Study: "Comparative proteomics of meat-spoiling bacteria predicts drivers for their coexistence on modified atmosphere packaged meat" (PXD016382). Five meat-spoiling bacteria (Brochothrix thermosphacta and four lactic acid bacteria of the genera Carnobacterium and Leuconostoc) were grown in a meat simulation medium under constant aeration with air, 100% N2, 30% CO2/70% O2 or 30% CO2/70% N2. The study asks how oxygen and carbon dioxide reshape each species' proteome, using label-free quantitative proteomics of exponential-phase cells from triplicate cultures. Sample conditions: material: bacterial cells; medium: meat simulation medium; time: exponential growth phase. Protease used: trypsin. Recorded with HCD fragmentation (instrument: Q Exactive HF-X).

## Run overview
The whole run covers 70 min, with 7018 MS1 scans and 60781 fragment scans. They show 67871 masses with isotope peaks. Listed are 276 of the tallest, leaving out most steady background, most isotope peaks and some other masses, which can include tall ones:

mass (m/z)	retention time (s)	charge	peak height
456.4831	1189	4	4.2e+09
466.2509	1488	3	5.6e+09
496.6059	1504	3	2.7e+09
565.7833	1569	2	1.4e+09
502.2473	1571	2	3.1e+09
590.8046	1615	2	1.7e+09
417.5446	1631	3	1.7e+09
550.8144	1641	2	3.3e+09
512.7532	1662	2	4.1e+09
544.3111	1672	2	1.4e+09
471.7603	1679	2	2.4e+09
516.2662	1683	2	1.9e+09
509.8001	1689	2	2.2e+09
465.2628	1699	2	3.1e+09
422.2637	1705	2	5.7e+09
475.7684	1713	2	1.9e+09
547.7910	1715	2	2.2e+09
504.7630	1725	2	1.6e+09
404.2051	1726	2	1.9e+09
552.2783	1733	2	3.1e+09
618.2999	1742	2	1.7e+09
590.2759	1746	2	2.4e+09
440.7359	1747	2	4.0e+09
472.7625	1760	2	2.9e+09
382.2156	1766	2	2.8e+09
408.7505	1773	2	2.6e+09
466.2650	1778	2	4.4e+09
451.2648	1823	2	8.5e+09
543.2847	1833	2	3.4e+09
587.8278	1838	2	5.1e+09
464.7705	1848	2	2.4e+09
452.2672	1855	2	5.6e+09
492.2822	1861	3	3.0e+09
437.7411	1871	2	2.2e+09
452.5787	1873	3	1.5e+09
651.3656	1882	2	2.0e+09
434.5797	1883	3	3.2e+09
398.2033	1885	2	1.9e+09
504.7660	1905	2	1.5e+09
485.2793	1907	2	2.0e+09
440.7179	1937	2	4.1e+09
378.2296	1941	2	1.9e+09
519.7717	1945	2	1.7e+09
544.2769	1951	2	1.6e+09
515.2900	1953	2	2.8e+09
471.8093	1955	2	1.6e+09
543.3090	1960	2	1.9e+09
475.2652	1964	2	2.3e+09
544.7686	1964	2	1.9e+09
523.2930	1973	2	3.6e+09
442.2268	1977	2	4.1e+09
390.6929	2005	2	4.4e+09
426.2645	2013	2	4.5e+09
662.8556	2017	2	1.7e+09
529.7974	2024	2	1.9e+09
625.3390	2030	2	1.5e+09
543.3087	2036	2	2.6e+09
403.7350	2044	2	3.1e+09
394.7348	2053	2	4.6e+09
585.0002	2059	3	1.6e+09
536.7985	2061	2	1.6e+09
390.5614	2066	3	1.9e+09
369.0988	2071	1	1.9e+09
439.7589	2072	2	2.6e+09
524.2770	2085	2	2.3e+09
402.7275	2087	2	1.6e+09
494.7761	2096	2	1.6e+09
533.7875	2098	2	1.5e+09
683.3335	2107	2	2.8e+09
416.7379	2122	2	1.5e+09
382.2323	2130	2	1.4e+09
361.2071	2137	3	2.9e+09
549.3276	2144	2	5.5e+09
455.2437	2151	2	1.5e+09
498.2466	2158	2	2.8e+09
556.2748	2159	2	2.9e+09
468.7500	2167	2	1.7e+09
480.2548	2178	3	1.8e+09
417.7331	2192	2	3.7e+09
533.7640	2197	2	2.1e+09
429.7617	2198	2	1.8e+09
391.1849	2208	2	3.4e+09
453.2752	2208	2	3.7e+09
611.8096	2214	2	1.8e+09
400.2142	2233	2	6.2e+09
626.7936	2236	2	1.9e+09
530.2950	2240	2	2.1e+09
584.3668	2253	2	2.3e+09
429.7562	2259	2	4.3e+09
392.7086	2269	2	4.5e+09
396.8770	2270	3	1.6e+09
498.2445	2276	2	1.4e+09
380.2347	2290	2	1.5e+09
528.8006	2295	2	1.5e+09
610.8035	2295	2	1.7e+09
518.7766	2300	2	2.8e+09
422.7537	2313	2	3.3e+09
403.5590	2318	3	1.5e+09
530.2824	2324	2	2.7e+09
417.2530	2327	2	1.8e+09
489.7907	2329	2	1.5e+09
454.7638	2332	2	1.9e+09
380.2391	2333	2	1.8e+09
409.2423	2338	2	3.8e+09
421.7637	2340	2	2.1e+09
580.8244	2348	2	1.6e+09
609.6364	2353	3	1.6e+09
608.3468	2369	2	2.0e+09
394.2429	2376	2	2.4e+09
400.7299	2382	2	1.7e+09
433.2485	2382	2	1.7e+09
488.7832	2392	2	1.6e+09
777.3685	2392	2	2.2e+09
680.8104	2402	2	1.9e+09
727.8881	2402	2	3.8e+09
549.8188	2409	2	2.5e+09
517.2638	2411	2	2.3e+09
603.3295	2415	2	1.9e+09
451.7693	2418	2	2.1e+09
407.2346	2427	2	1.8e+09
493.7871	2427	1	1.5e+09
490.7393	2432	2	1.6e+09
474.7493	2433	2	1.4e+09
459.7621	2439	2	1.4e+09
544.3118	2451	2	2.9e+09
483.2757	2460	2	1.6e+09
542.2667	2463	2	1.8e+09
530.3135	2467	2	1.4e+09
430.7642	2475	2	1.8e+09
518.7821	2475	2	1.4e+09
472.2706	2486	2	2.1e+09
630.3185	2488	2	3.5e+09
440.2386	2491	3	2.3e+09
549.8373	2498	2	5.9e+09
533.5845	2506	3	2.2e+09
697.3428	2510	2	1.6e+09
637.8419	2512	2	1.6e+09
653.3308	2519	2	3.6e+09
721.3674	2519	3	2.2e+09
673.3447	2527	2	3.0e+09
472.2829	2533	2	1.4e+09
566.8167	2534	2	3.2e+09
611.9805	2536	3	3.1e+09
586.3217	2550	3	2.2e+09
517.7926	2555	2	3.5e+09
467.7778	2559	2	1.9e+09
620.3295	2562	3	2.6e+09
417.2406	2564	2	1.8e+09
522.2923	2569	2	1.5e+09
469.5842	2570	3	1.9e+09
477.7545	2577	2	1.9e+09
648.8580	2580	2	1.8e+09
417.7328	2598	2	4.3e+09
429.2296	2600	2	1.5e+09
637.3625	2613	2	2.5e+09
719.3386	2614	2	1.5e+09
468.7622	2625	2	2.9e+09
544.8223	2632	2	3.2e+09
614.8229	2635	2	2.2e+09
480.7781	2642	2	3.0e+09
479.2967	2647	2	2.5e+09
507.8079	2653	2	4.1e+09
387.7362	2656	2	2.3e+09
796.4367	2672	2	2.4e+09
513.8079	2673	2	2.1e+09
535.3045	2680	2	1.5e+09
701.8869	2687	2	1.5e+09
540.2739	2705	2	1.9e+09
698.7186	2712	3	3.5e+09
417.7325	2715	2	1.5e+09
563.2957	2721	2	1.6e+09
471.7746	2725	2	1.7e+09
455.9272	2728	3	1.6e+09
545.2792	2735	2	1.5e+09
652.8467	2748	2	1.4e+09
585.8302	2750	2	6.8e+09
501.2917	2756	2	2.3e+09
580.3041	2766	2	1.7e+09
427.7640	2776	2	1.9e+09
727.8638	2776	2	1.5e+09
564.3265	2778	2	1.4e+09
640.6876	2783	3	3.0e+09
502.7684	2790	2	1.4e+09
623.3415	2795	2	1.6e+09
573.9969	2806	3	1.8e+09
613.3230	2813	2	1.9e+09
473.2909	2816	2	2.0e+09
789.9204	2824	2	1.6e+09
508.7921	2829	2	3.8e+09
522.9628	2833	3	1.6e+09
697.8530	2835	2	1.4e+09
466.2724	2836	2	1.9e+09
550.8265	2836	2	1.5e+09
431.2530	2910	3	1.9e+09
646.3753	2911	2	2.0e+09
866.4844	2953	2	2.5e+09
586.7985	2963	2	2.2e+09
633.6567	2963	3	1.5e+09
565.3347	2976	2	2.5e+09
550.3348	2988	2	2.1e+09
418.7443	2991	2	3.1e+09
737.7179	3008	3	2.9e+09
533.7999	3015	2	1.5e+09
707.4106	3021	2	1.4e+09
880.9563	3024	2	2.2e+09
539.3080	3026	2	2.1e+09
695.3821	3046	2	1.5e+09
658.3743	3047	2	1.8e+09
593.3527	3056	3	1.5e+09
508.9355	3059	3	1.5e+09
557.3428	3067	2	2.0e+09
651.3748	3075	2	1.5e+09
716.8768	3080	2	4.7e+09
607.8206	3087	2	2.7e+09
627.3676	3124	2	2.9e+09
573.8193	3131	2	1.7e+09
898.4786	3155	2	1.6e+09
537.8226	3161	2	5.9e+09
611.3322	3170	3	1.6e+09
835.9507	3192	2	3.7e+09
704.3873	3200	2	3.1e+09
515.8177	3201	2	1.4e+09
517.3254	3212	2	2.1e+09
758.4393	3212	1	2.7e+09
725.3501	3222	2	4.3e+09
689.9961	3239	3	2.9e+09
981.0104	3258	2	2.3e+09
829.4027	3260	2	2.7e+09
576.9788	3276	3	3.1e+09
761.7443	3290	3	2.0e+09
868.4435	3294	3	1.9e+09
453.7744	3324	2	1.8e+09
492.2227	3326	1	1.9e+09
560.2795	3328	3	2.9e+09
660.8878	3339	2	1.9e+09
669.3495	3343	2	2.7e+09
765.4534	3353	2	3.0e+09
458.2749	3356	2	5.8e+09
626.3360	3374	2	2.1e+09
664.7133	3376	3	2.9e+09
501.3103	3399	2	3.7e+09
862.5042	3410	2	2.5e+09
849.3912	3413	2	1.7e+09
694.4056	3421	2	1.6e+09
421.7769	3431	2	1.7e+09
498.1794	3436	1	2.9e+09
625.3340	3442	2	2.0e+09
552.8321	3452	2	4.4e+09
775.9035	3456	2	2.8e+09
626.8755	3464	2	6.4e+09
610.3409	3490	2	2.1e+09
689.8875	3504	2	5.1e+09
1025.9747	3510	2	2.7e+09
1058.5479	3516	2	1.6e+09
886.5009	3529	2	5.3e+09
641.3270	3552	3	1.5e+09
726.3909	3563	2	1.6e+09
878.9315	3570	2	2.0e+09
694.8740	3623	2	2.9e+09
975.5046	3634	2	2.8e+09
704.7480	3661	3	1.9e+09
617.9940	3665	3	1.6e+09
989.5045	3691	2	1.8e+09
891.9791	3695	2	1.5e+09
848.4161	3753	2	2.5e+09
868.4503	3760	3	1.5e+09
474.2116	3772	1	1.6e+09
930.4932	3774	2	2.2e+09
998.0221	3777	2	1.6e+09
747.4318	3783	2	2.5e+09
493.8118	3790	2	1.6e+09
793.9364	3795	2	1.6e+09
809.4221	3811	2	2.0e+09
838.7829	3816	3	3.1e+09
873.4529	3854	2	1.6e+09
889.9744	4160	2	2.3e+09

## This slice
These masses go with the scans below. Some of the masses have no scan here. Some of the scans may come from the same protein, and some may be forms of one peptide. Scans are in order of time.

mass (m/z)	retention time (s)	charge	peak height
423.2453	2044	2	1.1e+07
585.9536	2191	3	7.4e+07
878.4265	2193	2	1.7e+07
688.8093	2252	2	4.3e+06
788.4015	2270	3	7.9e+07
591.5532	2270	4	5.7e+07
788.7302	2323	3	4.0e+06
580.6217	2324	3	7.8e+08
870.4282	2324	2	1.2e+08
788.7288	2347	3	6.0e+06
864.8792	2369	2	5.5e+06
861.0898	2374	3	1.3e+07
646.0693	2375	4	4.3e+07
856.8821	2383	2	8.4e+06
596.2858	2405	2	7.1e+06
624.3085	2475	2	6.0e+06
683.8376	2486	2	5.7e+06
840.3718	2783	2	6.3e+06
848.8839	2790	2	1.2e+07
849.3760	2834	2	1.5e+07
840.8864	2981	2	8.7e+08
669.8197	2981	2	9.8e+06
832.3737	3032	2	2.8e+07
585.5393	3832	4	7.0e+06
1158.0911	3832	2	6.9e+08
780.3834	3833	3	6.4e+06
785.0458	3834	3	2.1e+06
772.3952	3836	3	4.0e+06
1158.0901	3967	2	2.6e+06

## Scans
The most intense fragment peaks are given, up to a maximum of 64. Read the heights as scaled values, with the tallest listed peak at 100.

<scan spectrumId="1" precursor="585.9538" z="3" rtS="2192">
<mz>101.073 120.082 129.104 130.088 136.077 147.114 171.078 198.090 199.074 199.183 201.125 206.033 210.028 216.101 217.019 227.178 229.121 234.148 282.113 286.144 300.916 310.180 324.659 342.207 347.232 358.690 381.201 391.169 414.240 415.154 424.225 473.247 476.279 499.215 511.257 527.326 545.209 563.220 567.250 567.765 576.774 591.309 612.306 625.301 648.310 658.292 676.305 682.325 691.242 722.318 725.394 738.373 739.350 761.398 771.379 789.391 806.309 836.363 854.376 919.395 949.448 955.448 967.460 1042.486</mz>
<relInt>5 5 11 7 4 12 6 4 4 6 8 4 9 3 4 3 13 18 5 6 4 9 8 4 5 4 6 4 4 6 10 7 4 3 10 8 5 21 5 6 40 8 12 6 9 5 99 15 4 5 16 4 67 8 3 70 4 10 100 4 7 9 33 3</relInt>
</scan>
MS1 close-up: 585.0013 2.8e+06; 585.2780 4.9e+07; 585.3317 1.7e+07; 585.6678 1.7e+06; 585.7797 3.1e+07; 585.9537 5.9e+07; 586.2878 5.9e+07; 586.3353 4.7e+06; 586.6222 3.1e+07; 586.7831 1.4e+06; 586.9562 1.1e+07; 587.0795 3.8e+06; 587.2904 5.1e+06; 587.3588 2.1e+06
Best candidate: M[Oxidation]DKGDIIIDGGNSNYK
Confidence in the match: 99%
Competing matches: nothing close
From: Decarboxylating 6-phosphogluconate dehydrogenase (gnd, A0AB35G114)
Marked peaks:
129.104 y1-18
130.088 y1-17
136.077 immonium Y
147.114 y1
199.074 b2-64
199.183 internal-II-28
201.125 internal-DI-28
227.178 internal-II
229.121 internal-DI
282.113 b5^2
286.144 internal-GDI
310.180 y2
342.207 internal-DII
391.169 b3
414.240 internal-KGDI
424.225 y3
511.257 y4
545.209 b5-18
563.220 b5
612.306 b6-64
625.301 y5
648.310 a6
658.292 b6-18
676.305 b6
682.325 y6
722.318 y7-17
725.394 b7-64
739.350 y7
761.398 a7
771.379 b7-18
789.391 b7
836.363 y8-18
854.376 y8
949.448 y9-18
967.460 y9
Probably co-isolated: QSTDFDEISK [z=2] - b2 216.101, y2 234.148, y3 347.232, y4 476.279, y5 591.309, y6 738.373

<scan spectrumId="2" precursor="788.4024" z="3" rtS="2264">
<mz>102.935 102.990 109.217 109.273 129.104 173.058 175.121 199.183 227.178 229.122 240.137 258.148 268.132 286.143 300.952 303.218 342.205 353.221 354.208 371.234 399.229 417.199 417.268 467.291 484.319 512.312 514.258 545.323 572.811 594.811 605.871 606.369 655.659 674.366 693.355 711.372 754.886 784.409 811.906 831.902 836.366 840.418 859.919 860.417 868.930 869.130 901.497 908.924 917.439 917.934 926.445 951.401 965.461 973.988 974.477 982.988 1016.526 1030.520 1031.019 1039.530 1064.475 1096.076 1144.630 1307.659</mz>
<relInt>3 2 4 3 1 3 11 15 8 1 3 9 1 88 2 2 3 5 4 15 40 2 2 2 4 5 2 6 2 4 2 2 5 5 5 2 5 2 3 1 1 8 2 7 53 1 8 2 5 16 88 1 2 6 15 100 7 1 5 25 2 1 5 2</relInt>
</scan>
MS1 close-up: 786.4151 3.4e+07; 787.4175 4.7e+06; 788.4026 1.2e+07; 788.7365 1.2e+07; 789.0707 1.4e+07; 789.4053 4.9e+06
Best candidate: GDIIIDGGNSNYKDNLEQNKR
Confidence in the match: 99%
Competing matches: nothing close
From: Decarboxylating 6-phosphogluconate dehydrogenase (gnd, A0AB35G114)
Marked peaks:
173.058 b2
175.121 y1
199.183 internal-II-28
227.178 internal-II
229.122 internal-DI
258.148 a3
268.132 b3-18
286.143 b3
303.218 y2
342.205 internal-DII
371.234 a4
399.229 b4
484.319 a5
512.312 b5
545.323 y4
572.811 y9^2
674.366 y5
693.355 y18^3
711.372 y11^2
754.886 y12^2
811.906 y13^2
831.902 y14-17^2
840.418 y14^2
859.919 y15-18^2
860.417 y15-17^2
868.930 y15^2
901.497 y7
917.439 y16-18^2
917.934 y16-17^2
926.445 y16^2
965.461 b18-17^2
973.988 y17-18^2
974.477 y17-17^2
982.988 y17^2
1016.526 y8
1030.520 y18-18^2
1031.019 y18-17^2
1039.530 y18^2
1096.076 y19^2
1144.630 y9

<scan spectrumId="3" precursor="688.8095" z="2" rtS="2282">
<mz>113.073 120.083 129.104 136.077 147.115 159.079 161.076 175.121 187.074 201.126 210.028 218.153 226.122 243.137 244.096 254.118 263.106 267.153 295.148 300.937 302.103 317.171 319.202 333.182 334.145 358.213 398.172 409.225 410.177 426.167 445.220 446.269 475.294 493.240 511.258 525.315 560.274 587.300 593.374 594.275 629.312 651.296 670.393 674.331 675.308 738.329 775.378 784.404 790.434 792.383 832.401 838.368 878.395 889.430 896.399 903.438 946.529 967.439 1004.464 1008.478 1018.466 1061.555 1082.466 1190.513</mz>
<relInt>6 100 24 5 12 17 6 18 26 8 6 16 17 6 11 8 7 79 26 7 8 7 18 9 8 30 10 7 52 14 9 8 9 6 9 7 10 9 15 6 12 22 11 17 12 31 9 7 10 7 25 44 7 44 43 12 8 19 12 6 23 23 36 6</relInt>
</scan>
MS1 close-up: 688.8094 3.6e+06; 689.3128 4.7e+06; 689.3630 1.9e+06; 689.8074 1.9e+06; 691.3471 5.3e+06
Best candidate: FFDAGTSGGM[Oxidation]SGAR
Confidence in the match: 99%
Competing matches: nothing close
From: Decarboxylating 6-phosphogluconate dehydrogenase (gnd, A0AB35G114)
Marked peaks:
120.083 immonium F
175.121 y1
267.153 a2
295.148 b2
334.145 internal-FDA
410.177 b3
587.300 y7-64
594.275 y6
651.296 y7
674.331 y8-64
738.329 y8
775.378 y9-64
832.401 y10-64
878.395 y10-18
896.399 y10
903.438 y11-64
967.439 y11
1018.466 y12-64
1082.466 y12
Probably co-isolated: GEGEDPYGYYAR [z=2] - b2 187.074, b3 244.096, y3 409.225, y5 629.312, y6 792.383, y7 889.430, y8 1004.464

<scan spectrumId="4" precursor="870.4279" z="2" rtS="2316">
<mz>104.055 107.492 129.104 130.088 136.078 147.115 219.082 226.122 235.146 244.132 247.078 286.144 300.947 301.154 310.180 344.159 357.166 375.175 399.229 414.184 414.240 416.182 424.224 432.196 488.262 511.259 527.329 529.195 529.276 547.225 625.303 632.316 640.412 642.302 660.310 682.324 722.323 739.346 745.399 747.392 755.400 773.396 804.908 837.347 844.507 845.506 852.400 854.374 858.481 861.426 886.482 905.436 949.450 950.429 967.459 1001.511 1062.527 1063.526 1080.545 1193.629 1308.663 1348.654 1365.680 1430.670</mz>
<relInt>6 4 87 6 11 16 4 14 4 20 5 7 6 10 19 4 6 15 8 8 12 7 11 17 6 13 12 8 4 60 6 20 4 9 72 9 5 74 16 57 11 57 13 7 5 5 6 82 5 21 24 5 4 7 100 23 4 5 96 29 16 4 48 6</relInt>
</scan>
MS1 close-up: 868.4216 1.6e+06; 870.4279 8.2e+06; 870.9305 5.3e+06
Compared with scan 1, the neutral mass is about 16.00 Da lighter. The peaks in common include scan 1's y2, y3, y4, y5, y6, y7, y8 and y9. Shifted by that mass: that scan's b3 to 375.175, b5 to 547.225, b6 to 660.310, b7 to 773.396.
Best candidate: MDKGDIIIDGGNSNYK
Confidence in the match: 99%
Competing matches: nothing close
From: Decarboxylating 6-phosphogluconate dehydrogenase (gnd, A0AB35G114)
Marked peaks:
104.055 immonium M
129.104 y1-18
130.088 y1-17
136.078 immonium Y
147.115 y1
219.082 a2
244.132 internal-DK
247.078 b2
286.144 internal-GDI
301.154 internal-DKG
310.180 y2
357.166 b3-18
375.175 b3
399.229 internal-GDII
414.184 b4-18
414.240 internal-KGDI
416.182 internal-DKGD
424.224 y3
432.196 b4
511.259 y4
547.225 b5
625.303 y5
632.316 a6
642.302 b6-18
660.310 b6
682.324 y6
722.323 y7-17
739.346 y7
745.399 a7
747.392 y14^2
773.396 b7
804.908 y15^2
837.347 y8-17
854.374 y8
858.481 a8
861.426 prec-18^2
886.482 b8
949.450 y9-18
950.429 y9-17
967.459 y9
1001.511 b9
1062.527 y10-18
1063.526 y10-17
1080.545 y10
1193.629 y11
1308.663 y12
1348.654 y13-17
1365.680 y13
1430.670 b14

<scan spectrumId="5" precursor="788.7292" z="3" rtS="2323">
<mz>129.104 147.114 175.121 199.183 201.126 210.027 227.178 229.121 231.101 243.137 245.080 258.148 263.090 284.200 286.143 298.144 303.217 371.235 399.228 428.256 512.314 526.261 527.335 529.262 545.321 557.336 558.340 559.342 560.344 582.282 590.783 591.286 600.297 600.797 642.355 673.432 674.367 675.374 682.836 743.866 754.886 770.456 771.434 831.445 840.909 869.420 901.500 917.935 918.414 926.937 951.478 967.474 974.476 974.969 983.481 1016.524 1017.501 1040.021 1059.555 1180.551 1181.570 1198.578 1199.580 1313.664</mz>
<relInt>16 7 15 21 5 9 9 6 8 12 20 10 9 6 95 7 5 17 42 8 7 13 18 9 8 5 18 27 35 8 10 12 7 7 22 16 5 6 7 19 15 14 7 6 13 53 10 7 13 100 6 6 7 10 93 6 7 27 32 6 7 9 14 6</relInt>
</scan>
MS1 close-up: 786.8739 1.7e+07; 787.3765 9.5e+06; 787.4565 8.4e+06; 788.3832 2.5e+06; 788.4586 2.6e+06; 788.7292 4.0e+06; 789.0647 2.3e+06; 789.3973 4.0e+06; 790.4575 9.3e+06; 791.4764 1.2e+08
Relative to scan 2, this peptide measures about 0.98 Da heavier. Recurring here: that scan's b5, y1, y2, y4, y5, y7, y8 and y12^2. Shifted by that mass, divided by the ion's charge: scan 2's y14^2 to 840.909, y15^2 to 869.420, y16^2 to 926.937, y17^2 to 983.481, y18^2 to 1040.021.
Best candidate: GDIIIDGGN[Deamidated]SNYKDNLEQNKR
Confidence in the match: 95%
Competing matches: nothing close
From: Decarboxylating 6-phosphogluconate dehydrogenase (gnd, A0AB35G114)
Marked peaks:
175.121 y1
199.183 internal-II-28
201.126 internal-DI-28
227.178 internal-II
229.121 internal-DI
243.137 internal-LE
258.148 a3
286.143 b3
303.217 y2
371.235 a4
399.228 b4
512.314 b5
545.321 y4
674.367 y5
754.886 y12^2
840.909 y14^2
869.420 y15^2
901.500 y7
917.935 y16-18^2
918.414 y16-17^2
926.937 y16^2
974.476 y17-18^2
974.969 y17-17^2
983.481 y17^2
1016.524 y8
1040.021 y18^2

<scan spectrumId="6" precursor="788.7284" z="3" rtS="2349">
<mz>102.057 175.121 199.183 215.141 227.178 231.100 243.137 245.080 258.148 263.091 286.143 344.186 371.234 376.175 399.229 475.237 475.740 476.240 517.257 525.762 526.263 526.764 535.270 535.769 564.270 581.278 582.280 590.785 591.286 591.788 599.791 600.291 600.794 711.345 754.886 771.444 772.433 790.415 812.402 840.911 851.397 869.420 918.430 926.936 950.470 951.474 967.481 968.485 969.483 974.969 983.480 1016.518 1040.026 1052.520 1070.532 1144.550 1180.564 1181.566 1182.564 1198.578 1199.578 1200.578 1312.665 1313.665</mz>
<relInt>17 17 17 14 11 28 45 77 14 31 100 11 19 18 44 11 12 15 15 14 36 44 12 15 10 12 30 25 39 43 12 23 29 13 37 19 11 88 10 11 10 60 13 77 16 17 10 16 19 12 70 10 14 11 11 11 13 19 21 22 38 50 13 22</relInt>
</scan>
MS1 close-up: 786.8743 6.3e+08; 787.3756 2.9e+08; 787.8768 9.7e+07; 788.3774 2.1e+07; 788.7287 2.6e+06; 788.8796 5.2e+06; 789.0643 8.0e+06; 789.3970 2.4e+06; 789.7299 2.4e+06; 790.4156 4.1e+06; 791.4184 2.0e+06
Same precursor as scan 5 and at about the same time. Shared peaks include scan 5's y1, y8, y12^2, y14^2, y15^2, y16^2, y17^2 and y18^2.
Best candidate: GDIIIDGGN[Deamidated]SNYKDNLEQNKR
Confidence in the match: 85%
Competing matches: nothing close
From: Decarboxylating 6-phosphogluconate dehydrogenase (gnd, A0AB35G114)
Marked peaks:
102.057 immonium E
175.121 y1
258.148 a3
286.143 b3
371.234 a4
399.229 b4
754.886 y12^2
812.402 y13^2
840.911 y14^2
869.420 y15^2
918.430 y16-17^2
926.936 y16^2
974.969 y17-17^2
983.480 y17^2
1016.518 y8
1040.026 y18^2

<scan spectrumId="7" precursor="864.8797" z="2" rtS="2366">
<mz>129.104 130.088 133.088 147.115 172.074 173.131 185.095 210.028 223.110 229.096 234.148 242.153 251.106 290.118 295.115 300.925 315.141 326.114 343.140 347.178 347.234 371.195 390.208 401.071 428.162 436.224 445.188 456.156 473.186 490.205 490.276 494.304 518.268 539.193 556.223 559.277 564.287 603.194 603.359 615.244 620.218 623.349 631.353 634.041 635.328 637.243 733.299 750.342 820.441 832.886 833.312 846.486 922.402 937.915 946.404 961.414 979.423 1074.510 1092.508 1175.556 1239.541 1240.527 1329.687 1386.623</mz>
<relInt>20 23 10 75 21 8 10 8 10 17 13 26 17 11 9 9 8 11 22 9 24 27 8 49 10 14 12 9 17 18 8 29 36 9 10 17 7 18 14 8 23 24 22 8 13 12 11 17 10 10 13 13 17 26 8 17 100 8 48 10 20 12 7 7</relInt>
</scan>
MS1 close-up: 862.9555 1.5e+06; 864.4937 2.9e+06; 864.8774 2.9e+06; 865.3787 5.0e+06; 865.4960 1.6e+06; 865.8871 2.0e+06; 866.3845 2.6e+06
Best candidate: NGGNFM[Oxidation]IGGDDAQAW[Dioxidation]K
Confidence in the match: 90%
Competing matches: nothing close
From: Decarboxylating 6-phosphogluconate dehydrogenase (gnd, A0AB35G114)
Marked peaks:
129.104 y1-18
130.088 y1-17
147.115 y1
172.074 b2
229.096 b3
290.118 internal-AW[Dioxidation]
295.115 internal-FM[Oxidation]
326.114 b4-17
343.140 b4
347.178 y2-18
436.224 y3
473.186 b5-17
490.205 b5
564.287 y4
620.218 b6-17
635.328 y5
637.243 b6
733.299 b7-17
750.342 y6
922.402 y8
961.414 y9-18
979.423 y9
1092.508 y10
1239.541 y11
1386.623 y12

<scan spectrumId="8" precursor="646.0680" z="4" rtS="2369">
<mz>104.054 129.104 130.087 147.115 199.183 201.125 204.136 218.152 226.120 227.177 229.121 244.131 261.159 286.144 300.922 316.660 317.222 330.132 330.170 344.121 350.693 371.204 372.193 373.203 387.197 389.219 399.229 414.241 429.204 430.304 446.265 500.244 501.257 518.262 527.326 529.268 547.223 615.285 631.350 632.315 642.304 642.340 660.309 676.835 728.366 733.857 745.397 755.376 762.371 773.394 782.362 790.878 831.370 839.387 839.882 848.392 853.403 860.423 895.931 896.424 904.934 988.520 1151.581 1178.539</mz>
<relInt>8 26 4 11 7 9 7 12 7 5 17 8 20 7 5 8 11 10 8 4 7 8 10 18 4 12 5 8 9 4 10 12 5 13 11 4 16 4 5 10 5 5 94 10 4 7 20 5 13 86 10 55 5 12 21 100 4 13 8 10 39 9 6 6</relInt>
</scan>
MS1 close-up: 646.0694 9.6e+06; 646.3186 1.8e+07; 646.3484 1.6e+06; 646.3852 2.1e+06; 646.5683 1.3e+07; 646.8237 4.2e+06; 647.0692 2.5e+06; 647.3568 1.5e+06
Against scan 4, this peptide measures about 841.40 Da heavier. Recurring here: that scan's b5, b6, b7 and y1. Shifted by that mass: that scan's y2 to 1151.581 (y9 here).
Best candidate: MDKGDIIIDGGNSNYKDNLEQNK
Confidence in the match: 99%
Competing matches: nothing close
From: Decarboxylating 6-phosphogluconate dehydrogenase (gnd, A0AB35G114)
Marked peaks:
104.054 immonium M
129.104 y1-18
130.087 y1-17
147.115 y1
199.183 internal-II-28
201.125 internal-DI-28
227.177 internal-II
229.121 internal-DI
244.131 y2-17
261.159 y2
286.144 internal-GDI
372.193 y3-17
373.203 y6^2
387.197 b7^2
389.219 y3
399.229 internal-GDII
414.241 internal-KGDI
501.257 b9^2
518.262 y4
547.223 b5
631.350 y5
632.315 a6
642.304 b6-18
660.309 b6
676.835 y11^2
728.366 y6-17
733.857 y12^2
745.397 y6
755.376 b7-18
762.371 y13^2
773.394 b7
782.362 y14-17^2
790.878 y14^2
839.387 y15-18^2
839.882 y15-17^2
848.392 y15^2
860.423 y7
895.931 y16-18^2
896.424 y16-17^2
904.934 y16^2
988.520 y8
1151.581 y9

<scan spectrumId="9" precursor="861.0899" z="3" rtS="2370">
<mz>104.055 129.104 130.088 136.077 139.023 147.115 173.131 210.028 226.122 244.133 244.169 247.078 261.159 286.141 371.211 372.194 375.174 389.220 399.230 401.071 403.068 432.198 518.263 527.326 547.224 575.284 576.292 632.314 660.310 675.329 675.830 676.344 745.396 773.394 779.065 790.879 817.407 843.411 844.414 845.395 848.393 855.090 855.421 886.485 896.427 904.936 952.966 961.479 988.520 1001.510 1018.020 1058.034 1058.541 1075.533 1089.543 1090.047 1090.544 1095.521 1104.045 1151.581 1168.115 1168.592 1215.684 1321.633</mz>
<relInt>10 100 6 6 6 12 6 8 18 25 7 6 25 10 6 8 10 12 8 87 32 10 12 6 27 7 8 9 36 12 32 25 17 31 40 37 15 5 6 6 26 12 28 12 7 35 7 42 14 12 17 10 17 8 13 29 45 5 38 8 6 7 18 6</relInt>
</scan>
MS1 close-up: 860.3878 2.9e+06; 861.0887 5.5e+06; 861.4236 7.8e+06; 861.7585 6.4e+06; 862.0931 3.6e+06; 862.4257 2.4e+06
Same neutral mass as scan 8, at another charge and at about the same time. Shared peaks include that scan's y3, y4, y6, y8, y9, y14^2, y15^2 and y16^2.
Best candidate: MDKGDIIIDGGNSNYKDNLEQNK
Confidence in the match: 99%
Competing matches: nothing close
From: Decarboxylating 6-phosphogluconate dehydrogenase (gnd, A0AB35G114)
Marked peaks:
104.055 immonium M
129.104 y1-18
130.088 y1-17
136.077 immonium Y
147.115 y1
244.133 y2-17
247.078 b2
261.159 y2
286.141 internal-GDI
371.211 y3-18
372.194 y3-17
375.174 b3
389.220 y3
399.230 internal-GDII
432.198 b4
518.263 y4
547.224 b5
576.292 y9^2
632.314 a6
660.310 b6
745.396 y6
773.394 b7
779.065 y21^3
790.879 y14^2
817.407 y22^3
848.393 y15^2
855.090 prec-18^3
855.421 prec-17^3
886.485 b8
896.427 y16-17^2
904.936 y16^2
952.966 y17-17^2
961.479 y17^2
988.520 y8
1001.510 b9
1018.020 y18^2
1058.541 b10
1075.533 y19^2
1104.045 y20^2
1151.581 y9

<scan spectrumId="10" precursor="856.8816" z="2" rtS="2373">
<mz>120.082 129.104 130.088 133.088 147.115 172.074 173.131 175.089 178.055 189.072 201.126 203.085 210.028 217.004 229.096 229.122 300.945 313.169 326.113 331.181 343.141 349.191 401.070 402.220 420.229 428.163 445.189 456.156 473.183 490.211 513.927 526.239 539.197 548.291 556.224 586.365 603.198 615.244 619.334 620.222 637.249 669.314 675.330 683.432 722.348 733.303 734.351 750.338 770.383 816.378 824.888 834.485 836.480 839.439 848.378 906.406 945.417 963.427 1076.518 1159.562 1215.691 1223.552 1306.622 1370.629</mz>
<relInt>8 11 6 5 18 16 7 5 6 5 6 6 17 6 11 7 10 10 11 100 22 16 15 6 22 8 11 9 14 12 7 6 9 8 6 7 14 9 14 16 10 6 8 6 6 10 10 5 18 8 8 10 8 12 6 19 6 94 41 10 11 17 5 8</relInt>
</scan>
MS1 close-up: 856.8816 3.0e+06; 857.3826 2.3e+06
Against scan 7, this peptide measures about 16.00 Da lighter. Shared peaks include scan 7's b2, b3, b4, b5, b6 and y1. Moved by the same mass: that scan's y3 to 420.229, y4 to 548.291, y5 to 619.334, y6 to 734.351, y8 to 906.406.
Best candidate: NGGNFM[Oxidation]IGGDDAQAW[Oxidation]K
Confidence in the match: 90%
Competing matches: nothing close
From: Decarboxylating 6-phosphogluconate dehydrogenase (gnd, A0AB35G114)
Marked peaks:
120.082 immonium F
129.104 y1-18
130.088 y1-17
147.115 y1
172.074 b2
229.096 b3
326.113 b4-17
331.181 y2-18
343.141 b4
349.191 y2
402.220 y3-18
420.229 y3
445.189 y8-17^2
473.183 b5-17
490.211 b5
548.291 y4
619.334 y5
620.222 b6-17
637.249 b6
733.303 b7-17
734.351 y6
750.338 b7
848.378 prec-17^2
906.406 y8
945.417 y9-18
963.427 y9
1076.518 y10
1223.552 y11
1306.622 y12-64
1370.629 y12

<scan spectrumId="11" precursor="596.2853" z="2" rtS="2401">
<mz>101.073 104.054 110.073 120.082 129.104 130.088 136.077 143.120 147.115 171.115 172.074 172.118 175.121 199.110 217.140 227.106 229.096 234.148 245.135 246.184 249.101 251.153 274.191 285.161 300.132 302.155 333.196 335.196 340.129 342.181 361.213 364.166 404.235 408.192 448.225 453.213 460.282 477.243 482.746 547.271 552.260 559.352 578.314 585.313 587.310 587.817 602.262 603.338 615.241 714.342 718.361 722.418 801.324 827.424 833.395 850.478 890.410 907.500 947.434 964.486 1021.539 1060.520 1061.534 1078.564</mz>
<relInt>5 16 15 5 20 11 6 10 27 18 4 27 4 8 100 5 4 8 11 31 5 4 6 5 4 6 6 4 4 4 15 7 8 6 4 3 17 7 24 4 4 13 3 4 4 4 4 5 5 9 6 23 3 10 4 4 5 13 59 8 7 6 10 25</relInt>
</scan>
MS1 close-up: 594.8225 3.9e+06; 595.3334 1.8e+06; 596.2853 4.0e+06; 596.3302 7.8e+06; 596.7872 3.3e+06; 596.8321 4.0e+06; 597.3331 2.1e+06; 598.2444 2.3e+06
Best candidate: MIGGDDAQAWK
Confidence in the match: 99%
Competing matches: nothing close
From: Decarboxylating 6-phosphogluconate dehydrogenase (gnd, A0AB35G114)
Marked peaks:
101.073 immonium Q
104.054 immonium M
129.104 y1-18
130.088 y1-17
147.115 y1
217.140 a2
245.135 b2
302.155 b3
333.196 y2
404.235 y3
408.192 y7-18^2
603.338 y5
718.361 y6
833.395 y7
890.410 y8
947.434 y9
1060.520 y10

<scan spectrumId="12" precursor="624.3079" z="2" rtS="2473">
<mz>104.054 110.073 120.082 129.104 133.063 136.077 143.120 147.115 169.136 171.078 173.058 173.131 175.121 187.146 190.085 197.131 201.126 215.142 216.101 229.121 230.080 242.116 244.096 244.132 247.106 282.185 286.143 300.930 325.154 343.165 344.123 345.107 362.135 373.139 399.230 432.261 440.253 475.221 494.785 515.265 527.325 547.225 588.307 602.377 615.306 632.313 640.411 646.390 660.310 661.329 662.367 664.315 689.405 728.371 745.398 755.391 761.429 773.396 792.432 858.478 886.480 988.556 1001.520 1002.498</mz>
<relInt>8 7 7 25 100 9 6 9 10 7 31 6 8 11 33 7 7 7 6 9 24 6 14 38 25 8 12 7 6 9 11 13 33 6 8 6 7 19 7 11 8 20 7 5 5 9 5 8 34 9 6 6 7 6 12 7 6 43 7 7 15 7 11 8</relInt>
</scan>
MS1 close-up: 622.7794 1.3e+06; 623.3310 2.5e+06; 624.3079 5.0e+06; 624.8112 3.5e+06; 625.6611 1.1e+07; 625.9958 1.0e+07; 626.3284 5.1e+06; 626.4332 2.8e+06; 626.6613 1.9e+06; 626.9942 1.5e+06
Relative to scan 4, this peptide measures about 492.24 Da lighter. Recurring here: scan 4's b5, b6, b7 and b8. Moved by the same mass: that scan's y5 to 133.063 (y1 here), y6 to 190.085 (y2 here), y7 to 247.106 (y3 here), y8 to 362.135 (y4 here), y9 to 475.221 (y5 here).
Best candidate: MDKGDIIIDGGN
Confidence in the match: 99%
Competing matches: nothing close
From: Decarboxylating 6-phosphogluconate dehydrogenase (gnd, A0AB35G114)
Marked peaks:
104.054 immonium M
133.063 y1
173.058 y2-17
190.085 y2
201.126 internal-DI-28
229.121 internal-DI
230.080 y3-17
244.132 internal-DK
247.106 y3
286.143 internal-GDI
343.165 internal-IDGG
344.123 y4-18
345.107 y4-17
362.135 y4
399.230 internal-GDII
475.221 y5
547.225 b5
588.307 y6
615.306 prec-18^2
632.313 a6
660.310 b6
745.398 a7
755.391 b7-18
773.396 b7
886.480 b8

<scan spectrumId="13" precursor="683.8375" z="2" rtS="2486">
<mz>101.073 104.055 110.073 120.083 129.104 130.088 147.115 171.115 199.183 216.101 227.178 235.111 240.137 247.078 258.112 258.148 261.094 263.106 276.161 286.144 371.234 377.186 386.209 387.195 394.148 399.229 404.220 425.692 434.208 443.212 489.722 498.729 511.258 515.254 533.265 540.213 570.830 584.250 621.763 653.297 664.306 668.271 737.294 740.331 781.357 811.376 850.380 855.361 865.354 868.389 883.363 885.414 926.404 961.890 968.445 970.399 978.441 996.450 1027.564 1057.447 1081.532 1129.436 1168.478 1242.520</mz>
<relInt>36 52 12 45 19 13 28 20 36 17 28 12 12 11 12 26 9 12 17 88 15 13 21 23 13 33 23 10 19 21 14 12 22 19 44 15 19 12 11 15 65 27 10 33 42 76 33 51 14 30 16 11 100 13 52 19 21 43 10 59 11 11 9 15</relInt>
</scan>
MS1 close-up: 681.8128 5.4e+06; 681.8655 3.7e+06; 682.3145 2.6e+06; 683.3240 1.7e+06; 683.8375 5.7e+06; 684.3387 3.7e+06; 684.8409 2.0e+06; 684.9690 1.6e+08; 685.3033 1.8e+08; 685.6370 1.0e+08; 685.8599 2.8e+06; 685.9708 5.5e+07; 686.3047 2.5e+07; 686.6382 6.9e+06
Best candidate: GDIIIDGGN[Deamidated]SNYK
Confidence in the match: 95%
Competing matches: nothing close
From: Decarboxylating 6-phosphogluconate dehydrogenase (gnd, A0AB35G114)
Marked peaks:
129.104 y1-18
130.088 y1-17
147.115 y1
258.148 a3
286.144 b3
371.234 a4
399.229 b4
511.258 y4
740.331 y7
855.361 y8
968.445 y9
1081.532 y10

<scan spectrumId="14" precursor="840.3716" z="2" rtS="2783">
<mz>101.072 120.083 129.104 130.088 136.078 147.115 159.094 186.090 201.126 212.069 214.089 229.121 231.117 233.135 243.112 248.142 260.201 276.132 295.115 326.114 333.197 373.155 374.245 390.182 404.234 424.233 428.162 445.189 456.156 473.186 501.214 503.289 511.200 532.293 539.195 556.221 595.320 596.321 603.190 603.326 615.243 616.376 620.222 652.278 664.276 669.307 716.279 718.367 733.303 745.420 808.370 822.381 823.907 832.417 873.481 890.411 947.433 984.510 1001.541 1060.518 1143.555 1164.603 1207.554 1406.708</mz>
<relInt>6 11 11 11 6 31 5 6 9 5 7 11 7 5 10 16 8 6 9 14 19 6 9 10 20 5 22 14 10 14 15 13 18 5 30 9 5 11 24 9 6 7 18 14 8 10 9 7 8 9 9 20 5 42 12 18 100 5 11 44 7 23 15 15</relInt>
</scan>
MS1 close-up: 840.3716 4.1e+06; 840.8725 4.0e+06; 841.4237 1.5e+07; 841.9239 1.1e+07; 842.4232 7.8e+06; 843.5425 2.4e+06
Against scan 11, the neutral mass is about 488.17 Da heavier. Recurring here: scan 11's y1, y2, y3, y5, y6, y8, y9 and y10. Moved by the same mass: that scan's b2 to 733.303 (b7 here).
Best candidate: N[Ammonia-loss]GGNFM[Oxidation]IGGDDAQAWK
Confidence in the match: 55%
Competing matches: NGGN[Ammonia-loss]FM[Oxidation]IGGDDAQAWK 15%
From: Decarboxylating 6-phosphogluconate dehydrogenase (gnd, A0AB35G114), if the peptide is right
Marked peaks, assuming the first:
101.072 immonium Q
120.083 immonium F
129.104 y1-18
130.088 y1-17
147.115 y1
159.094 immonium W
212.069 b3
295.115 internal-FM[Oxidation]
326.114 b4
333.197 y2
404.234 y3
445.189 a5
456.156 b5-17
473.186 b5
532.293 y4
556.221 b6-64
603.190 b6-17
603.326 y5
620.222 b6
669.307 y12-17^2
716.279 b7-17
718.367 y6
733.303 b7
808.370 prec-64^2
890.411 y8
947.433 y9
1060.518 y10
1143.555 y11-64
1207.554 y11

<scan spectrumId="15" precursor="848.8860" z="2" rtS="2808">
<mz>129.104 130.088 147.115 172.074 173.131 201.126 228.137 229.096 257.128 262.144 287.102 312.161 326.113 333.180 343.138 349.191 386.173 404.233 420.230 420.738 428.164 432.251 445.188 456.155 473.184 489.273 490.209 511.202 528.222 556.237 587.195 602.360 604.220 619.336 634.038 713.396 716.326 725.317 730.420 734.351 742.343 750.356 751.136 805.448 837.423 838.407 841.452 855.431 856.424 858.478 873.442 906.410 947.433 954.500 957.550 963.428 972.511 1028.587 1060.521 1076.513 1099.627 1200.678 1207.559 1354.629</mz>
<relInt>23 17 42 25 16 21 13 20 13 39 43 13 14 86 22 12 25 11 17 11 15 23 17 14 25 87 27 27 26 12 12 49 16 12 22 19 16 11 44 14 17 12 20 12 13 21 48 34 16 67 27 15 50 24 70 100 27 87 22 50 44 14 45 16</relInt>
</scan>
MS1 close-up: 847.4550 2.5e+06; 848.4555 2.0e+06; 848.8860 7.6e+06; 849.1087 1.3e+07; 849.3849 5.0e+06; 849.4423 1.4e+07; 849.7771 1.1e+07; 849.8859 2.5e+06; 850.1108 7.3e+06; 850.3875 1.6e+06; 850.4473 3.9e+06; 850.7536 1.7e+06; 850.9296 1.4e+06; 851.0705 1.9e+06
Relative to scan 10, the neutral mass is about 15.99 Da lighter. Shared peaks include that scan's b5, y1, y2, y3, y6, y8, y9 and y10. Moved by the same mass: scan 10's y11 to 1207.559, y12 to 1354.629.
Best candidate: NGGNFMIGGDDAQAW[Oxidation]K
Confidence in the match: 99%
Competing matches: nothing close
From: Decarboxylating 6-phosphogluconate dehydrogenase (gnd, A0AB35G114)
Marked peaks:
129.104 y1-18
130.088 y1-17
147.115 y1
172.074 b2
228.137 internal-IGG
229.096 b3
326.113 b4-17
343.138 b4
349.191 y2
386.173 internal-DAQA
420.230 y3
445.188 y8-17^2
473.184 b5-17
490.209 b5
604.220 b6-17
716.326 b7-18
734.351 y6
906.410 y8
963.428 y9
1076.513 y10
1207.559 y11
1354.629 y12
Probably co-isolated: VTENGGTTIVGGGDSTAAVQQLGVADK [z=3] - b2 201.126, y2 262.144, y3 333.180, y4 432.251, y5 489.273, y6 602.360, y7 730.420, y8 858.478, b9 873.442, y9 957.550, b10 972.511, y10 1028.587, y11 1099.627, y12 1200.678

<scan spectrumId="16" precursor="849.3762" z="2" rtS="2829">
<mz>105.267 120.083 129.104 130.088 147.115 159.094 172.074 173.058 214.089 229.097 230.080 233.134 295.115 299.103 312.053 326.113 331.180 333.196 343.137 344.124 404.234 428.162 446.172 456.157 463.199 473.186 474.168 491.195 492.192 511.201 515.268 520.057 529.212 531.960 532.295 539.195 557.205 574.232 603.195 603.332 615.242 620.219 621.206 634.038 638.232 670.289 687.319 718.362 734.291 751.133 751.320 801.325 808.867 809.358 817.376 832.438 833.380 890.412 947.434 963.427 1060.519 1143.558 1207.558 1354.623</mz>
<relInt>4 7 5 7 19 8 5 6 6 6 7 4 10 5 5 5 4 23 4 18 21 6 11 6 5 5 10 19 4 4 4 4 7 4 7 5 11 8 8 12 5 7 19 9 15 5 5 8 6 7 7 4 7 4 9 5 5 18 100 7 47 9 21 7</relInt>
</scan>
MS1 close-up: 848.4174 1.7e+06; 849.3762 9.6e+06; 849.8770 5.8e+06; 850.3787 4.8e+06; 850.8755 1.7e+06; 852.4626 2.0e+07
Compared with scan 15, the neutral mass is about 0.98 Da heavier. The peaks in common include scan 15's y1, y11 and y12. Moved by the same mass: scan 15's b2 to 173.058, b3 to 230.080, b4 to 344.124, b5 to 491.195.
Best candidate: N[Deamidated]GGNFM[Oxidation]IGGDDAQAWK
Confidence in the match: 95%
Competing matches: nothing close
From: Decarboxylating 6-phosphogluconate dehydrogenase (gnd, A0AB35G114)
Marked peaks:
120.083 immonium F
129.104 y1-18
130.088 y1-17
147.115 y1
159.094 immonium W
172.074 internal-GN
173.058 b2
229.097 internal-GGN
230.080 b3
295.115 internal-FM[Oxidation]
326.113 b4-18
333.196 y2
344.124 b4
404.234 y3
463.199 a5
473.186 b5-18
474.168 b5-17
491.195 b5
515.268 y4-17
532.295 y4
574.232 b6-64
603.332 y5
620.219 b6-18
621.206 b6-17
638.232 b6
687.319 b7-64
718.362 y6
734.291 b7-17
751.320 b7
817.376 prec-64^2
890.412 y8
947.434 y9
1060.519 y10
1143.558 y11-64
1207.558 y11
1354.623 y12

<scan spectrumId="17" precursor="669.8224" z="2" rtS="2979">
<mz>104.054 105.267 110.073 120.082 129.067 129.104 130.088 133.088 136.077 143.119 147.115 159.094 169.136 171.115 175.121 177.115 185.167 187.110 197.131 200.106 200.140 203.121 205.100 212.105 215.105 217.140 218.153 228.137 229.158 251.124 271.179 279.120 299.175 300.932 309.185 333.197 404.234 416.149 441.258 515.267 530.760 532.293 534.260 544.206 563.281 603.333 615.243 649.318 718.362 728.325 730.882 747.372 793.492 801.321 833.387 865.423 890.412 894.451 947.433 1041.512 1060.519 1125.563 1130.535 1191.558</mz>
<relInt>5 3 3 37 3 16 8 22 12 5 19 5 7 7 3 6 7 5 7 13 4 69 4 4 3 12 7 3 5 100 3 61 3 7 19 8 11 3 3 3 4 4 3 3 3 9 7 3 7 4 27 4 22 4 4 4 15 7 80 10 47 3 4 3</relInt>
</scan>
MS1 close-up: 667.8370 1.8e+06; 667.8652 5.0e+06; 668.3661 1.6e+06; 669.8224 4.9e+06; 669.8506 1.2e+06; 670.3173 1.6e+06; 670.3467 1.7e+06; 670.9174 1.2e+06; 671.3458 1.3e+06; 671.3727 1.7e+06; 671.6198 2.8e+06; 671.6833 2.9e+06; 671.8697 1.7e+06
Against scan 11, this peptide measures about 147.07 Da heavier. The peaks in common include that scan's y2, y3, y5, y6, y7, y8, y9 and y10.
Best candidate: FMIGGDDAQAWK
Confidence in the match: 99%
Competing matches: nothing close
From: Decarboxylating 6-phosphogluconate dehydrogenase (gnd, A0AB35G114)
Marked peaks:
104.054 immonium M
120.082 immonium F
129.104 y1-18
130.088 y1-17
143.119 internal-IG-28
147.115 y1
159.094 immonium W
171.115 internal-IG
200.106 internal-AQ
228.137 internal-IGG
251.124 a2
279.120 b2
333.197 y2
404.234 y3
515.267 y4-17
530.760 y10^2
532.293 y4
603.333 y5
718.362 y6
833.387 y7
890.412 y8
947.433 y9
1060.519 y10
1191.558 y11

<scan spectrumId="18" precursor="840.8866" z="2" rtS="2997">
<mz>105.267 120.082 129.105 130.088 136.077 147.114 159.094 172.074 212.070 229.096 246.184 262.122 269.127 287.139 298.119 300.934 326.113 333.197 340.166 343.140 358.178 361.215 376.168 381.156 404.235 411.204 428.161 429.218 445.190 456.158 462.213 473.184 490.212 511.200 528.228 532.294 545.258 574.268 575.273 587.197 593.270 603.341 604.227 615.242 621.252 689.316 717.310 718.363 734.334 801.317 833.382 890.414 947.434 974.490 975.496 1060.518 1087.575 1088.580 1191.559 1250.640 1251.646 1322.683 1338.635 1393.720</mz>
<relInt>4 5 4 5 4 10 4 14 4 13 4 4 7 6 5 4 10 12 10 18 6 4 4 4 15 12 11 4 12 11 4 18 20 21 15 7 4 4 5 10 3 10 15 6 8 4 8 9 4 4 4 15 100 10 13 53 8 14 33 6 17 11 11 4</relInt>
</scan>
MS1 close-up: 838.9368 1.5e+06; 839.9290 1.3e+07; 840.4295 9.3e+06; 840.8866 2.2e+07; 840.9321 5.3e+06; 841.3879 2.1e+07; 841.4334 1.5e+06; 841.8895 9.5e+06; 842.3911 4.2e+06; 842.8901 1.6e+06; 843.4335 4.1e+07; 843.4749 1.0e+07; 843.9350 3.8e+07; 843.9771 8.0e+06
Against scan 15, this peptide measures about 16.00 Da lighter. The peaks in common include scan 15's b2, b3, b4, b5 and y1. Shifted by that mass: that scan's y2 to 333.197, y3 to 404.235, y6 to 718.363, y8 to 890.414, y9 to 947.434.
Best candidate: NGGNFMIGGDDAQAWK
Confidence in the match: 99%
Competing matches: nothing close
From: Decarboxylating 6-phosphogluconate dehydrogenase (gnd, A0AB35G114)
Marked peaks:
120.082 immonium F
129.105 y1-18
130.088 y1-17
147.114 y1
159.094 immonium W
172.074 b2
212.070 b3-17
229.096 b3
262.122 internal-NF
326.113 b4-17
333.197 y2
343.140 b4
376.168 internal-GGNF
404.235 y3
462.213 a5
473.184 b5-17
490.212 b5
532.294 y4
604.227 b6-17
621.252 b6
717.310 b7-17
718.363 y6
734.334 b7
833.382 y7
890.414 y8
947.434 y9
1060.518 y10
1191.559 y11
1338.635 y12
Probably co-isolated: AGGTAAYIDAENALDVK [z=2] - y2 246.184, b4 287.139, b5 358.178, y3 361.215, y9 974.490, y10 1087.575, y11 1250.640

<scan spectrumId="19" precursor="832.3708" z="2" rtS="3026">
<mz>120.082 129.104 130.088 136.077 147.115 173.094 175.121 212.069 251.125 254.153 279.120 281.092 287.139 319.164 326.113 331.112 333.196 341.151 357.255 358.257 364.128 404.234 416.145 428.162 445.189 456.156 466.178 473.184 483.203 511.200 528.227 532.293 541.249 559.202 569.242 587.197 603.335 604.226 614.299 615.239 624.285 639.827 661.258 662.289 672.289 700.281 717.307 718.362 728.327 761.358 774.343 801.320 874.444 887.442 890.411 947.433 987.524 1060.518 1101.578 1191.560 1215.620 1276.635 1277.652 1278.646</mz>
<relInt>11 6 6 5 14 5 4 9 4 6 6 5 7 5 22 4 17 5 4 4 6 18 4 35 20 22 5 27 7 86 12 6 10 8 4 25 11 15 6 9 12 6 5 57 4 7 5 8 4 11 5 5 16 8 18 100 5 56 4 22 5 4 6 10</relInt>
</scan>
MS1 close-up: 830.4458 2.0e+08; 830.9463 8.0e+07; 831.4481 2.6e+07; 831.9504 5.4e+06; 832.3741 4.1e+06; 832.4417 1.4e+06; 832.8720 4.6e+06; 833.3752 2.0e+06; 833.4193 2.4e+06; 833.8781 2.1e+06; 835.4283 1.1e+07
Relative to scan 18, the neutral mass is about 17.03 Da lighter. Shared peaks include scan 18's y2, y3, y4, y6, y8, y9, y10 and y11. Shifted by that mass: that scan's b3 to 212.069, b4 to 326.113, b5 to 473.184, b6 to 604.226, b7 to 717.307.
Best candidate: N[Ammonia-loss]GGNFMIGGDDAQAWK
Confidence in the match: 55%
Competing matches: NGGN[Ammonia-loss]FMIGGDDAQAWK 15%
From: Decarboxylating 6-phosphogluconate dehydrogenase (gnd, A0AB35G114), if the peptide is right
Marked peaks, assuming the first:
120.082 immonium F
129.104 y1-18
130.088 y1-17
147.115 y1
212.069 b3
251.125 internal-FM-28
279.120 internal-FM
326.113 b4
333.196 y2
404.234 y3
445.189 a5
456.156 b5-17
473.184 b5
532.293 y4
587.197 b6-17
603.335 y5
604.226 b6
700.281 b7-17
717.307 b7
718.362 y6
890.411 y8
947.433 y9
1060.518 y10
1191.560 y11

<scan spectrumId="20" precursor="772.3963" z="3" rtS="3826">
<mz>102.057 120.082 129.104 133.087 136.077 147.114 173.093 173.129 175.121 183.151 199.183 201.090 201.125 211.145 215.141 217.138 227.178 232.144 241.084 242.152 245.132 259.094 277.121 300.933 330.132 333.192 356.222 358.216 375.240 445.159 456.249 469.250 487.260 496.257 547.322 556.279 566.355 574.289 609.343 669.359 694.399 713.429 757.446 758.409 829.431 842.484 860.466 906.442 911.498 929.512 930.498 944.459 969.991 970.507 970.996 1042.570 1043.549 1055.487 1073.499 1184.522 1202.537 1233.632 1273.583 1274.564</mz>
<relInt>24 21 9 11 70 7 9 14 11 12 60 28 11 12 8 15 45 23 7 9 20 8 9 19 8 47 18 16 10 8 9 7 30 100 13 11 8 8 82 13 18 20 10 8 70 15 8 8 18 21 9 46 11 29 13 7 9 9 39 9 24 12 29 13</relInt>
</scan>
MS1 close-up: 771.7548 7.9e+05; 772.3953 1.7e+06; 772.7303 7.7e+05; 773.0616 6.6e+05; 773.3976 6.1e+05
Best candidate: IIEPLFESIAEEDGYLYTGR
Confidence in the match: 99%
Competing matches: nothing close
From: Decarboxylating 6-phosphogluconate dehydrogenase (gnd, A0AB35G114)
Marked peaks:
102.057 immonium E
120.082 immonium F
136.077 immonium Y
173.093 internal-AE-28
173.129 internal-SI-28
175.121 y1
183.151 internal-PL-28
199.183 a2
201.090 internal-AE
201.125 internal-SI
211.145 internal-PL
227.178 b2
232.144 y2
241.084 internal-EE-18
259.094 internal-EE
277.121 internal-FE
330.132 internal-AEE
333.192 y3
356.222 b3
358.216 internal-PLF
445.159 internal-AEED
487.260 internal-EPLF
496.257 y4
566.355 b5
574.289 internal-PLFES
609.343 y5
713.429 b6
829.431 y7
842.484 b7
911.498 b8-18
929.512 b8
944.459 y8
1055.487 y9-18
1073.499 y9
1184.522 y10-18
1202.537 y10
1273.583 y11

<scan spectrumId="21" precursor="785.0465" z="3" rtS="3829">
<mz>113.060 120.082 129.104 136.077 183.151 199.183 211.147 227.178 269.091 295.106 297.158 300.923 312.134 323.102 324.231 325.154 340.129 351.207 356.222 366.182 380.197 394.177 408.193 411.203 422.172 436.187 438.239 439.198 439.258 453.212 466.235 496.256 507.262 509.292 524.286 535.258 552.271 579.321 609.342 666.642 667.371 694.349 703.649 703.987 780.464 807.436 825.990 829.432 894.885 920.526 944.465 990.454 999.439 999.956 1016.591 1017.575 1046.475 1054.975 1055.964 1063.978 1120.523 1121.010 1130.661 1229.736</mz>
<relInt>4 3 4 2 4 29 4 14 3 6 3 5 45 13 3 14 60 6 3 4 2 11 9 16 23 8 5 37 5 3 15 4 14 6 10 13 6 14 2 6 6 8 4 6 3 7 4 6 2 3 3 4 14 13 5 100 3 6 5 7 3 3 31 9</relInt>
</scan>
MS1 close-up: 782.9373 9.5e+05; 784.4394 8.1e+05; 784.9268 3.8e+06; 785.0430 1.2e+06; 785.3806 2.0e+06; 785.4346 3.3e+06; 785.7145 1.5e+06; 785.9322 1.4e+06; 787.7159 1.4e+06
Best candidate: IIEPLFESIAEEDGYLYTGR + a calcium ion in place of two protons (+37.947 Da) (site open)
Confidence in the match: 40%
Competing matches: nothing close
From: Decarboxylating 6-phosphogluconate dehydrogenase (gnd, A0AB35G114), if the peptide is right
Marked peaks:
120.082 immonium F
136.077 immonium Y
199.183 a2
227.178 b2
356.222 b3
496.256 y4
609.342 y5
666.642 y17^3
829.432 y7
944.465 y8
990.454 y17-18^2
999.439 y17^2
1054.975 y18-18^2
1063.978 y18^2
1120.523 y19^2

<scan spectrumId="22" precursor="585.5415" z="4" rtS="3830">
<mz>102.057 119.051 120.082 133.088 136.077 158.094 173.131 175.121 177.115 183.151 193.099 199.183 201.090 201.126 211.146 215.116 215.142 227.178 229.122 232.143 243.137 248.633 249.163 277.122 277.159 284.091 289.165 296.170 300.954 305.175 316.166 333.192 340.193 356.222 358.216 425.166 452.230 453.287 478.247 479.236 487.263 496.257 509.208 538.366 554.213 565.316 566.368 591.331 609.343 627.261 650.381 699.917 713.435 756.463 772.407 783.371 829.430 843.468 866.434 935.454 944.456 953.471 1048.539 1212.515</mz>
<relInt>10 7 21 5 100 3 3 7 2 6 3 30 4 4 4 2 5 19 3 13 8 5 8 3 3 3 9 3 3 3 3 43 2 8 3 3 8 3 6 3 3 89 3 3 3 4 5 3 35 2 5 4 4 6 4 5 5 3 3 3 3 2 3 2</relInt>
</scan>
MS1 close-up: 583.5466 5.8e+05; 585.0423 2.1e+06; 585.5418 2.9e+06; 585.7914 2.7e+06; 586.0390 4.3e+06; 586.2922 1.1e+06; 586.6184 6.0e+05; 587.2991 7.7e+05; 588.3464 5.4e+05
Relative to scan 20, this peptide measures about 23.97 Da heavier. Shared peaks include that scan's b6, y1, y2, y3, y4, y5, y7 and y8. Moved by the same mass: scan 20's b7 to 866.434, b8 to 953.471.
Best candidate: IIEPLFESIAEEDGYLYTGR + an aluminium ion in place of three protons (+23.958 Da) (site open)
Confidence in the match: 90%
Competing matches: nothing close
From: Decarboxylating 6-phosphogluconate dehydrogenase (gnd, A0AB35G114)
Marked peaks:
102.057 immonium E
120.082 immonium F
136.077 immonium Y
158.094 y1-17
173.131 internal-SI-28
175.121 y1
183.151 internal-PL-28
199.183 a2
201.090 internal-AE
201.126 internal-SI
211.146 internal-PL
215.116 y2-17
215.142 internal-IE-28
227.178 b2
232.143 y2
243.137 internal-IE
248.633 y4^2
249.163 internal-YL-28
277.159 internal-YL
296.170 y5-18^2
305.175 y5^2
316.166 y3-17
333.192 y3
340.193 internal-IEP
356.222 b3
358.216 internal-PLF
425.166 internal-E[Cation:Al]SIA
478.247 y4-18
479.236 y4-17
487.263 internal-EPLF
496.257 y4
591.331 y5-18
609.343 y5
713.435 b6
772.407 y6
829.430 y7
866.434 b7
935.454 b8-18
944.456 y8
953.471 b8
1048.539 b9-18

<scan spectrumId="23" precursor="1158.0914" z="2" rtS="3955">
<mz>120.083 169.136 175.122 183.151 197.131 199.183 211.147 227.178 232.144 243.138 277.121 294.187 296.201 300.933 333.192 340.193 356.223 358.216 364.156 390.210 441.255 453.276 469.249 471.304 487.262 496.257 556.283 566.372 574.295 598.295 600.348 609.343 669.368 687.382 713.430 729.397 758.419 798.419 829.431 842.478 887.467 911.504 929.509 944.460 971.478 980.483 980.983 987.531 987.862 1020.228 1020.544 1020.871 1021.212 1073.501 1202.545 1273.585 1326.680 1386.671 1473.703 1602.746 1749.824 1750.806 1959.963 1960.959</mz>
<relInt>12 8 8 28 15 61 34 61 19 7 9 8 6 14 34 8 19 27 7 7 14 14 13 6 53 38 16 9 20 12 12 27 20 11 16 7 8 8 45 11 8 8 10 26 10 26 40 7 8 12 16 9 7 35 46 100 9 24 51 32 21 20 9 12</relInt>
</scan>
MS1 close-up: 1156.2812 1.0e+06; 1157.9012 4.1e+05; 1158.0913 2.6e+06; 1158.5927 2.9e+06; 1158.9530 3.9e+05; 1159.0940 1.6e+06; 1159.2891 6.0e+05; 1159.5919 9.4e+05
The same neutral mass as scan 20, at another charge, but 2 min later. Shared peaks include that scan's y3, y4, y5, y7, y8, y9, y10 and y11.
Best candidate: IIEPLFESIAEEDGYLYTGR
Confidence in the match: 99%
Competing matches: nothing close
From: Decarboxylating 6-phosphogluconate dehydrogenase (gnd, A0AB35G114)
Marked peaks:
120.083 immonium F
175.122 y1
183.151 internal-PL-28
199.183 a2
211.147 internal-PL
227.178 b2
232.144 y2
243.138 internal-IE
277.121 internal-FE
333.192 y3
340.193 internal-IEP
356.223 b3
358.216 internal-PLF
364.156 internal-FES
390.210 internal-LFE
453.276 b4
487.262 internal-EPLF
496.257 y4
574.295 internal-PLFES
609.343 y5
687.382 internal-PLFESI
713.430 b6
829.431 y7
842.478 b7
911.504 b8-18
929.509 b8
944.460 y8
971.478 y17-18^2
980.483 y17^2
980.983 y17^2 13C
1073.501 y9
1202.545 y10
1273.585 y11
1386.671 y12
1473.703 y13
1602.746 y14
1749.824 y15
1959.963 y17
1960.959 y17 13C

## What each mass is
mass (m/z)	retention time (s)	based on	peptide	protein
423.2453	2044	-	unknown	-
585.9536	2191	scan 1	M[Oxidation]DKGDIIIDGGNSNYK	gnd
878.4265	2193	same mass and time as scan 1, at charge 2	M[Oxidation]DKGDIIIDGGNSNYK	gnd
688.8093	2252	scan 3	FFDAGTSGGM[Oxidation]SGAR	gnd
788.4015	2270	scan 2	GDIIIDGGNSNYKDNLEQNKR	gnd
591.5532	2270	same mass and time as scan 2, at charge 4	GDIIIDGGNSNYKDNLEQNKR	gnd
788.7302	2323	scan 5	GDIIIDGGN[Deamidated]SNYKDNLEQNKR	gnd
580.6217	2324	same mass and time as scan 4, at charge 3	MDKGDIIIDGGNSNYK	gnd
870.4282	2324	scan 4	MDKGDIIIDGGNSNYK	gnd
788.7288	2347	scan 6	GDIIIDGGN[Deamidated]SNYKDNLEQNKR	gnd
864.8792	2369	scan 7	NGGNFM[Oxidation]IGGDDAQAW[Dioxidation]K	gnd
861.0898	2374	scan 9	MDKGDIIIDGGNSNYKDNLEQNK	gnd
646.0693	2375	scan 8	MDKGDIIIDGGNSNYKDNLEQNK	gnd
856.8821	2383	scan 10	NGGNFM[Oxidation]IGGDDAQAW[Oxidation]K	gnd
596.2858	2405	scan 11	MIGGDDAQAWK	gnd
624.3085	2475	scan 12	MDKGDIIIDGGN	gnd
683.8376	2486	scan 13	GDIIIDGGN[Deamidated]SNYK	gnd
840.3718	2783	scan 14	N[Ammonia-loss]GGNFM[Oxidation]IGGDDAQAWK (uncertain)	gnd, if the peptide is right
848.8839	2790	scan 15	NGGNFMIGGDDAQAW[Oxidation]K	gnd
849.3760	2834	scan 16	N[Deamidated]GGNFM[Oxidation]IGGDDAQAWK	gnd
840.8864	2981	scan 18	NGGNFMIGGDDAQAWK	gnd
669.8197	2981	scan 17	FMIGGDDAQAWK	gnd
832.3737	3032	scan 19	N[Ammonia-loss]GGNFMIGGDDAQAWK (uncertain)	gnd, if the peptide is right
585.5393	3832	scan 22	IIEPLFESIAEEDGYLYTGR plus an aluminium ion in place of three protons (+23.958 Da), site not determined	gnd
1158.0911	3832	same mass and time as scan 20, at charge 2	IIEPLFESIAEEDGYLYTGR	gnd
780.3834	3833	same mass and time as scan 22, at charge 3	IIEPLFESIAEEDGYLYTGR plus an aluminium ion in place of three protons (+23.958 Da), site not determined	gnd
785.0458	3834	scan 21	IIEPLFESIAEEDGYLYTGR with a calcium ion in place of two protons (+37.947 Da) (unlocalised) (only a guess)	gnd, if the peptide is right
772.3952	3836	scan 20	IIEPLFESIAEEDGYLYTGR	gnd
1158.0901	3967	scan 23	IIEPLFESIAEEDGYLYTGR	gnd

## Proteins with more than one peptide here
- Scans 1, 2, 3, 4, 5, 6, 7, 8, 9, 10, 11, 12, 13, 15, 16, 17, 18, 20, 22 and 23: 10 peptides of Decarboxylating 6-phosphogluconate dehydrogenase (gnd, A0AB35G114). These scans cover residues 86-109 and 117-166 of its 302 residues. Scans 14, 19 and 21 may belong here too.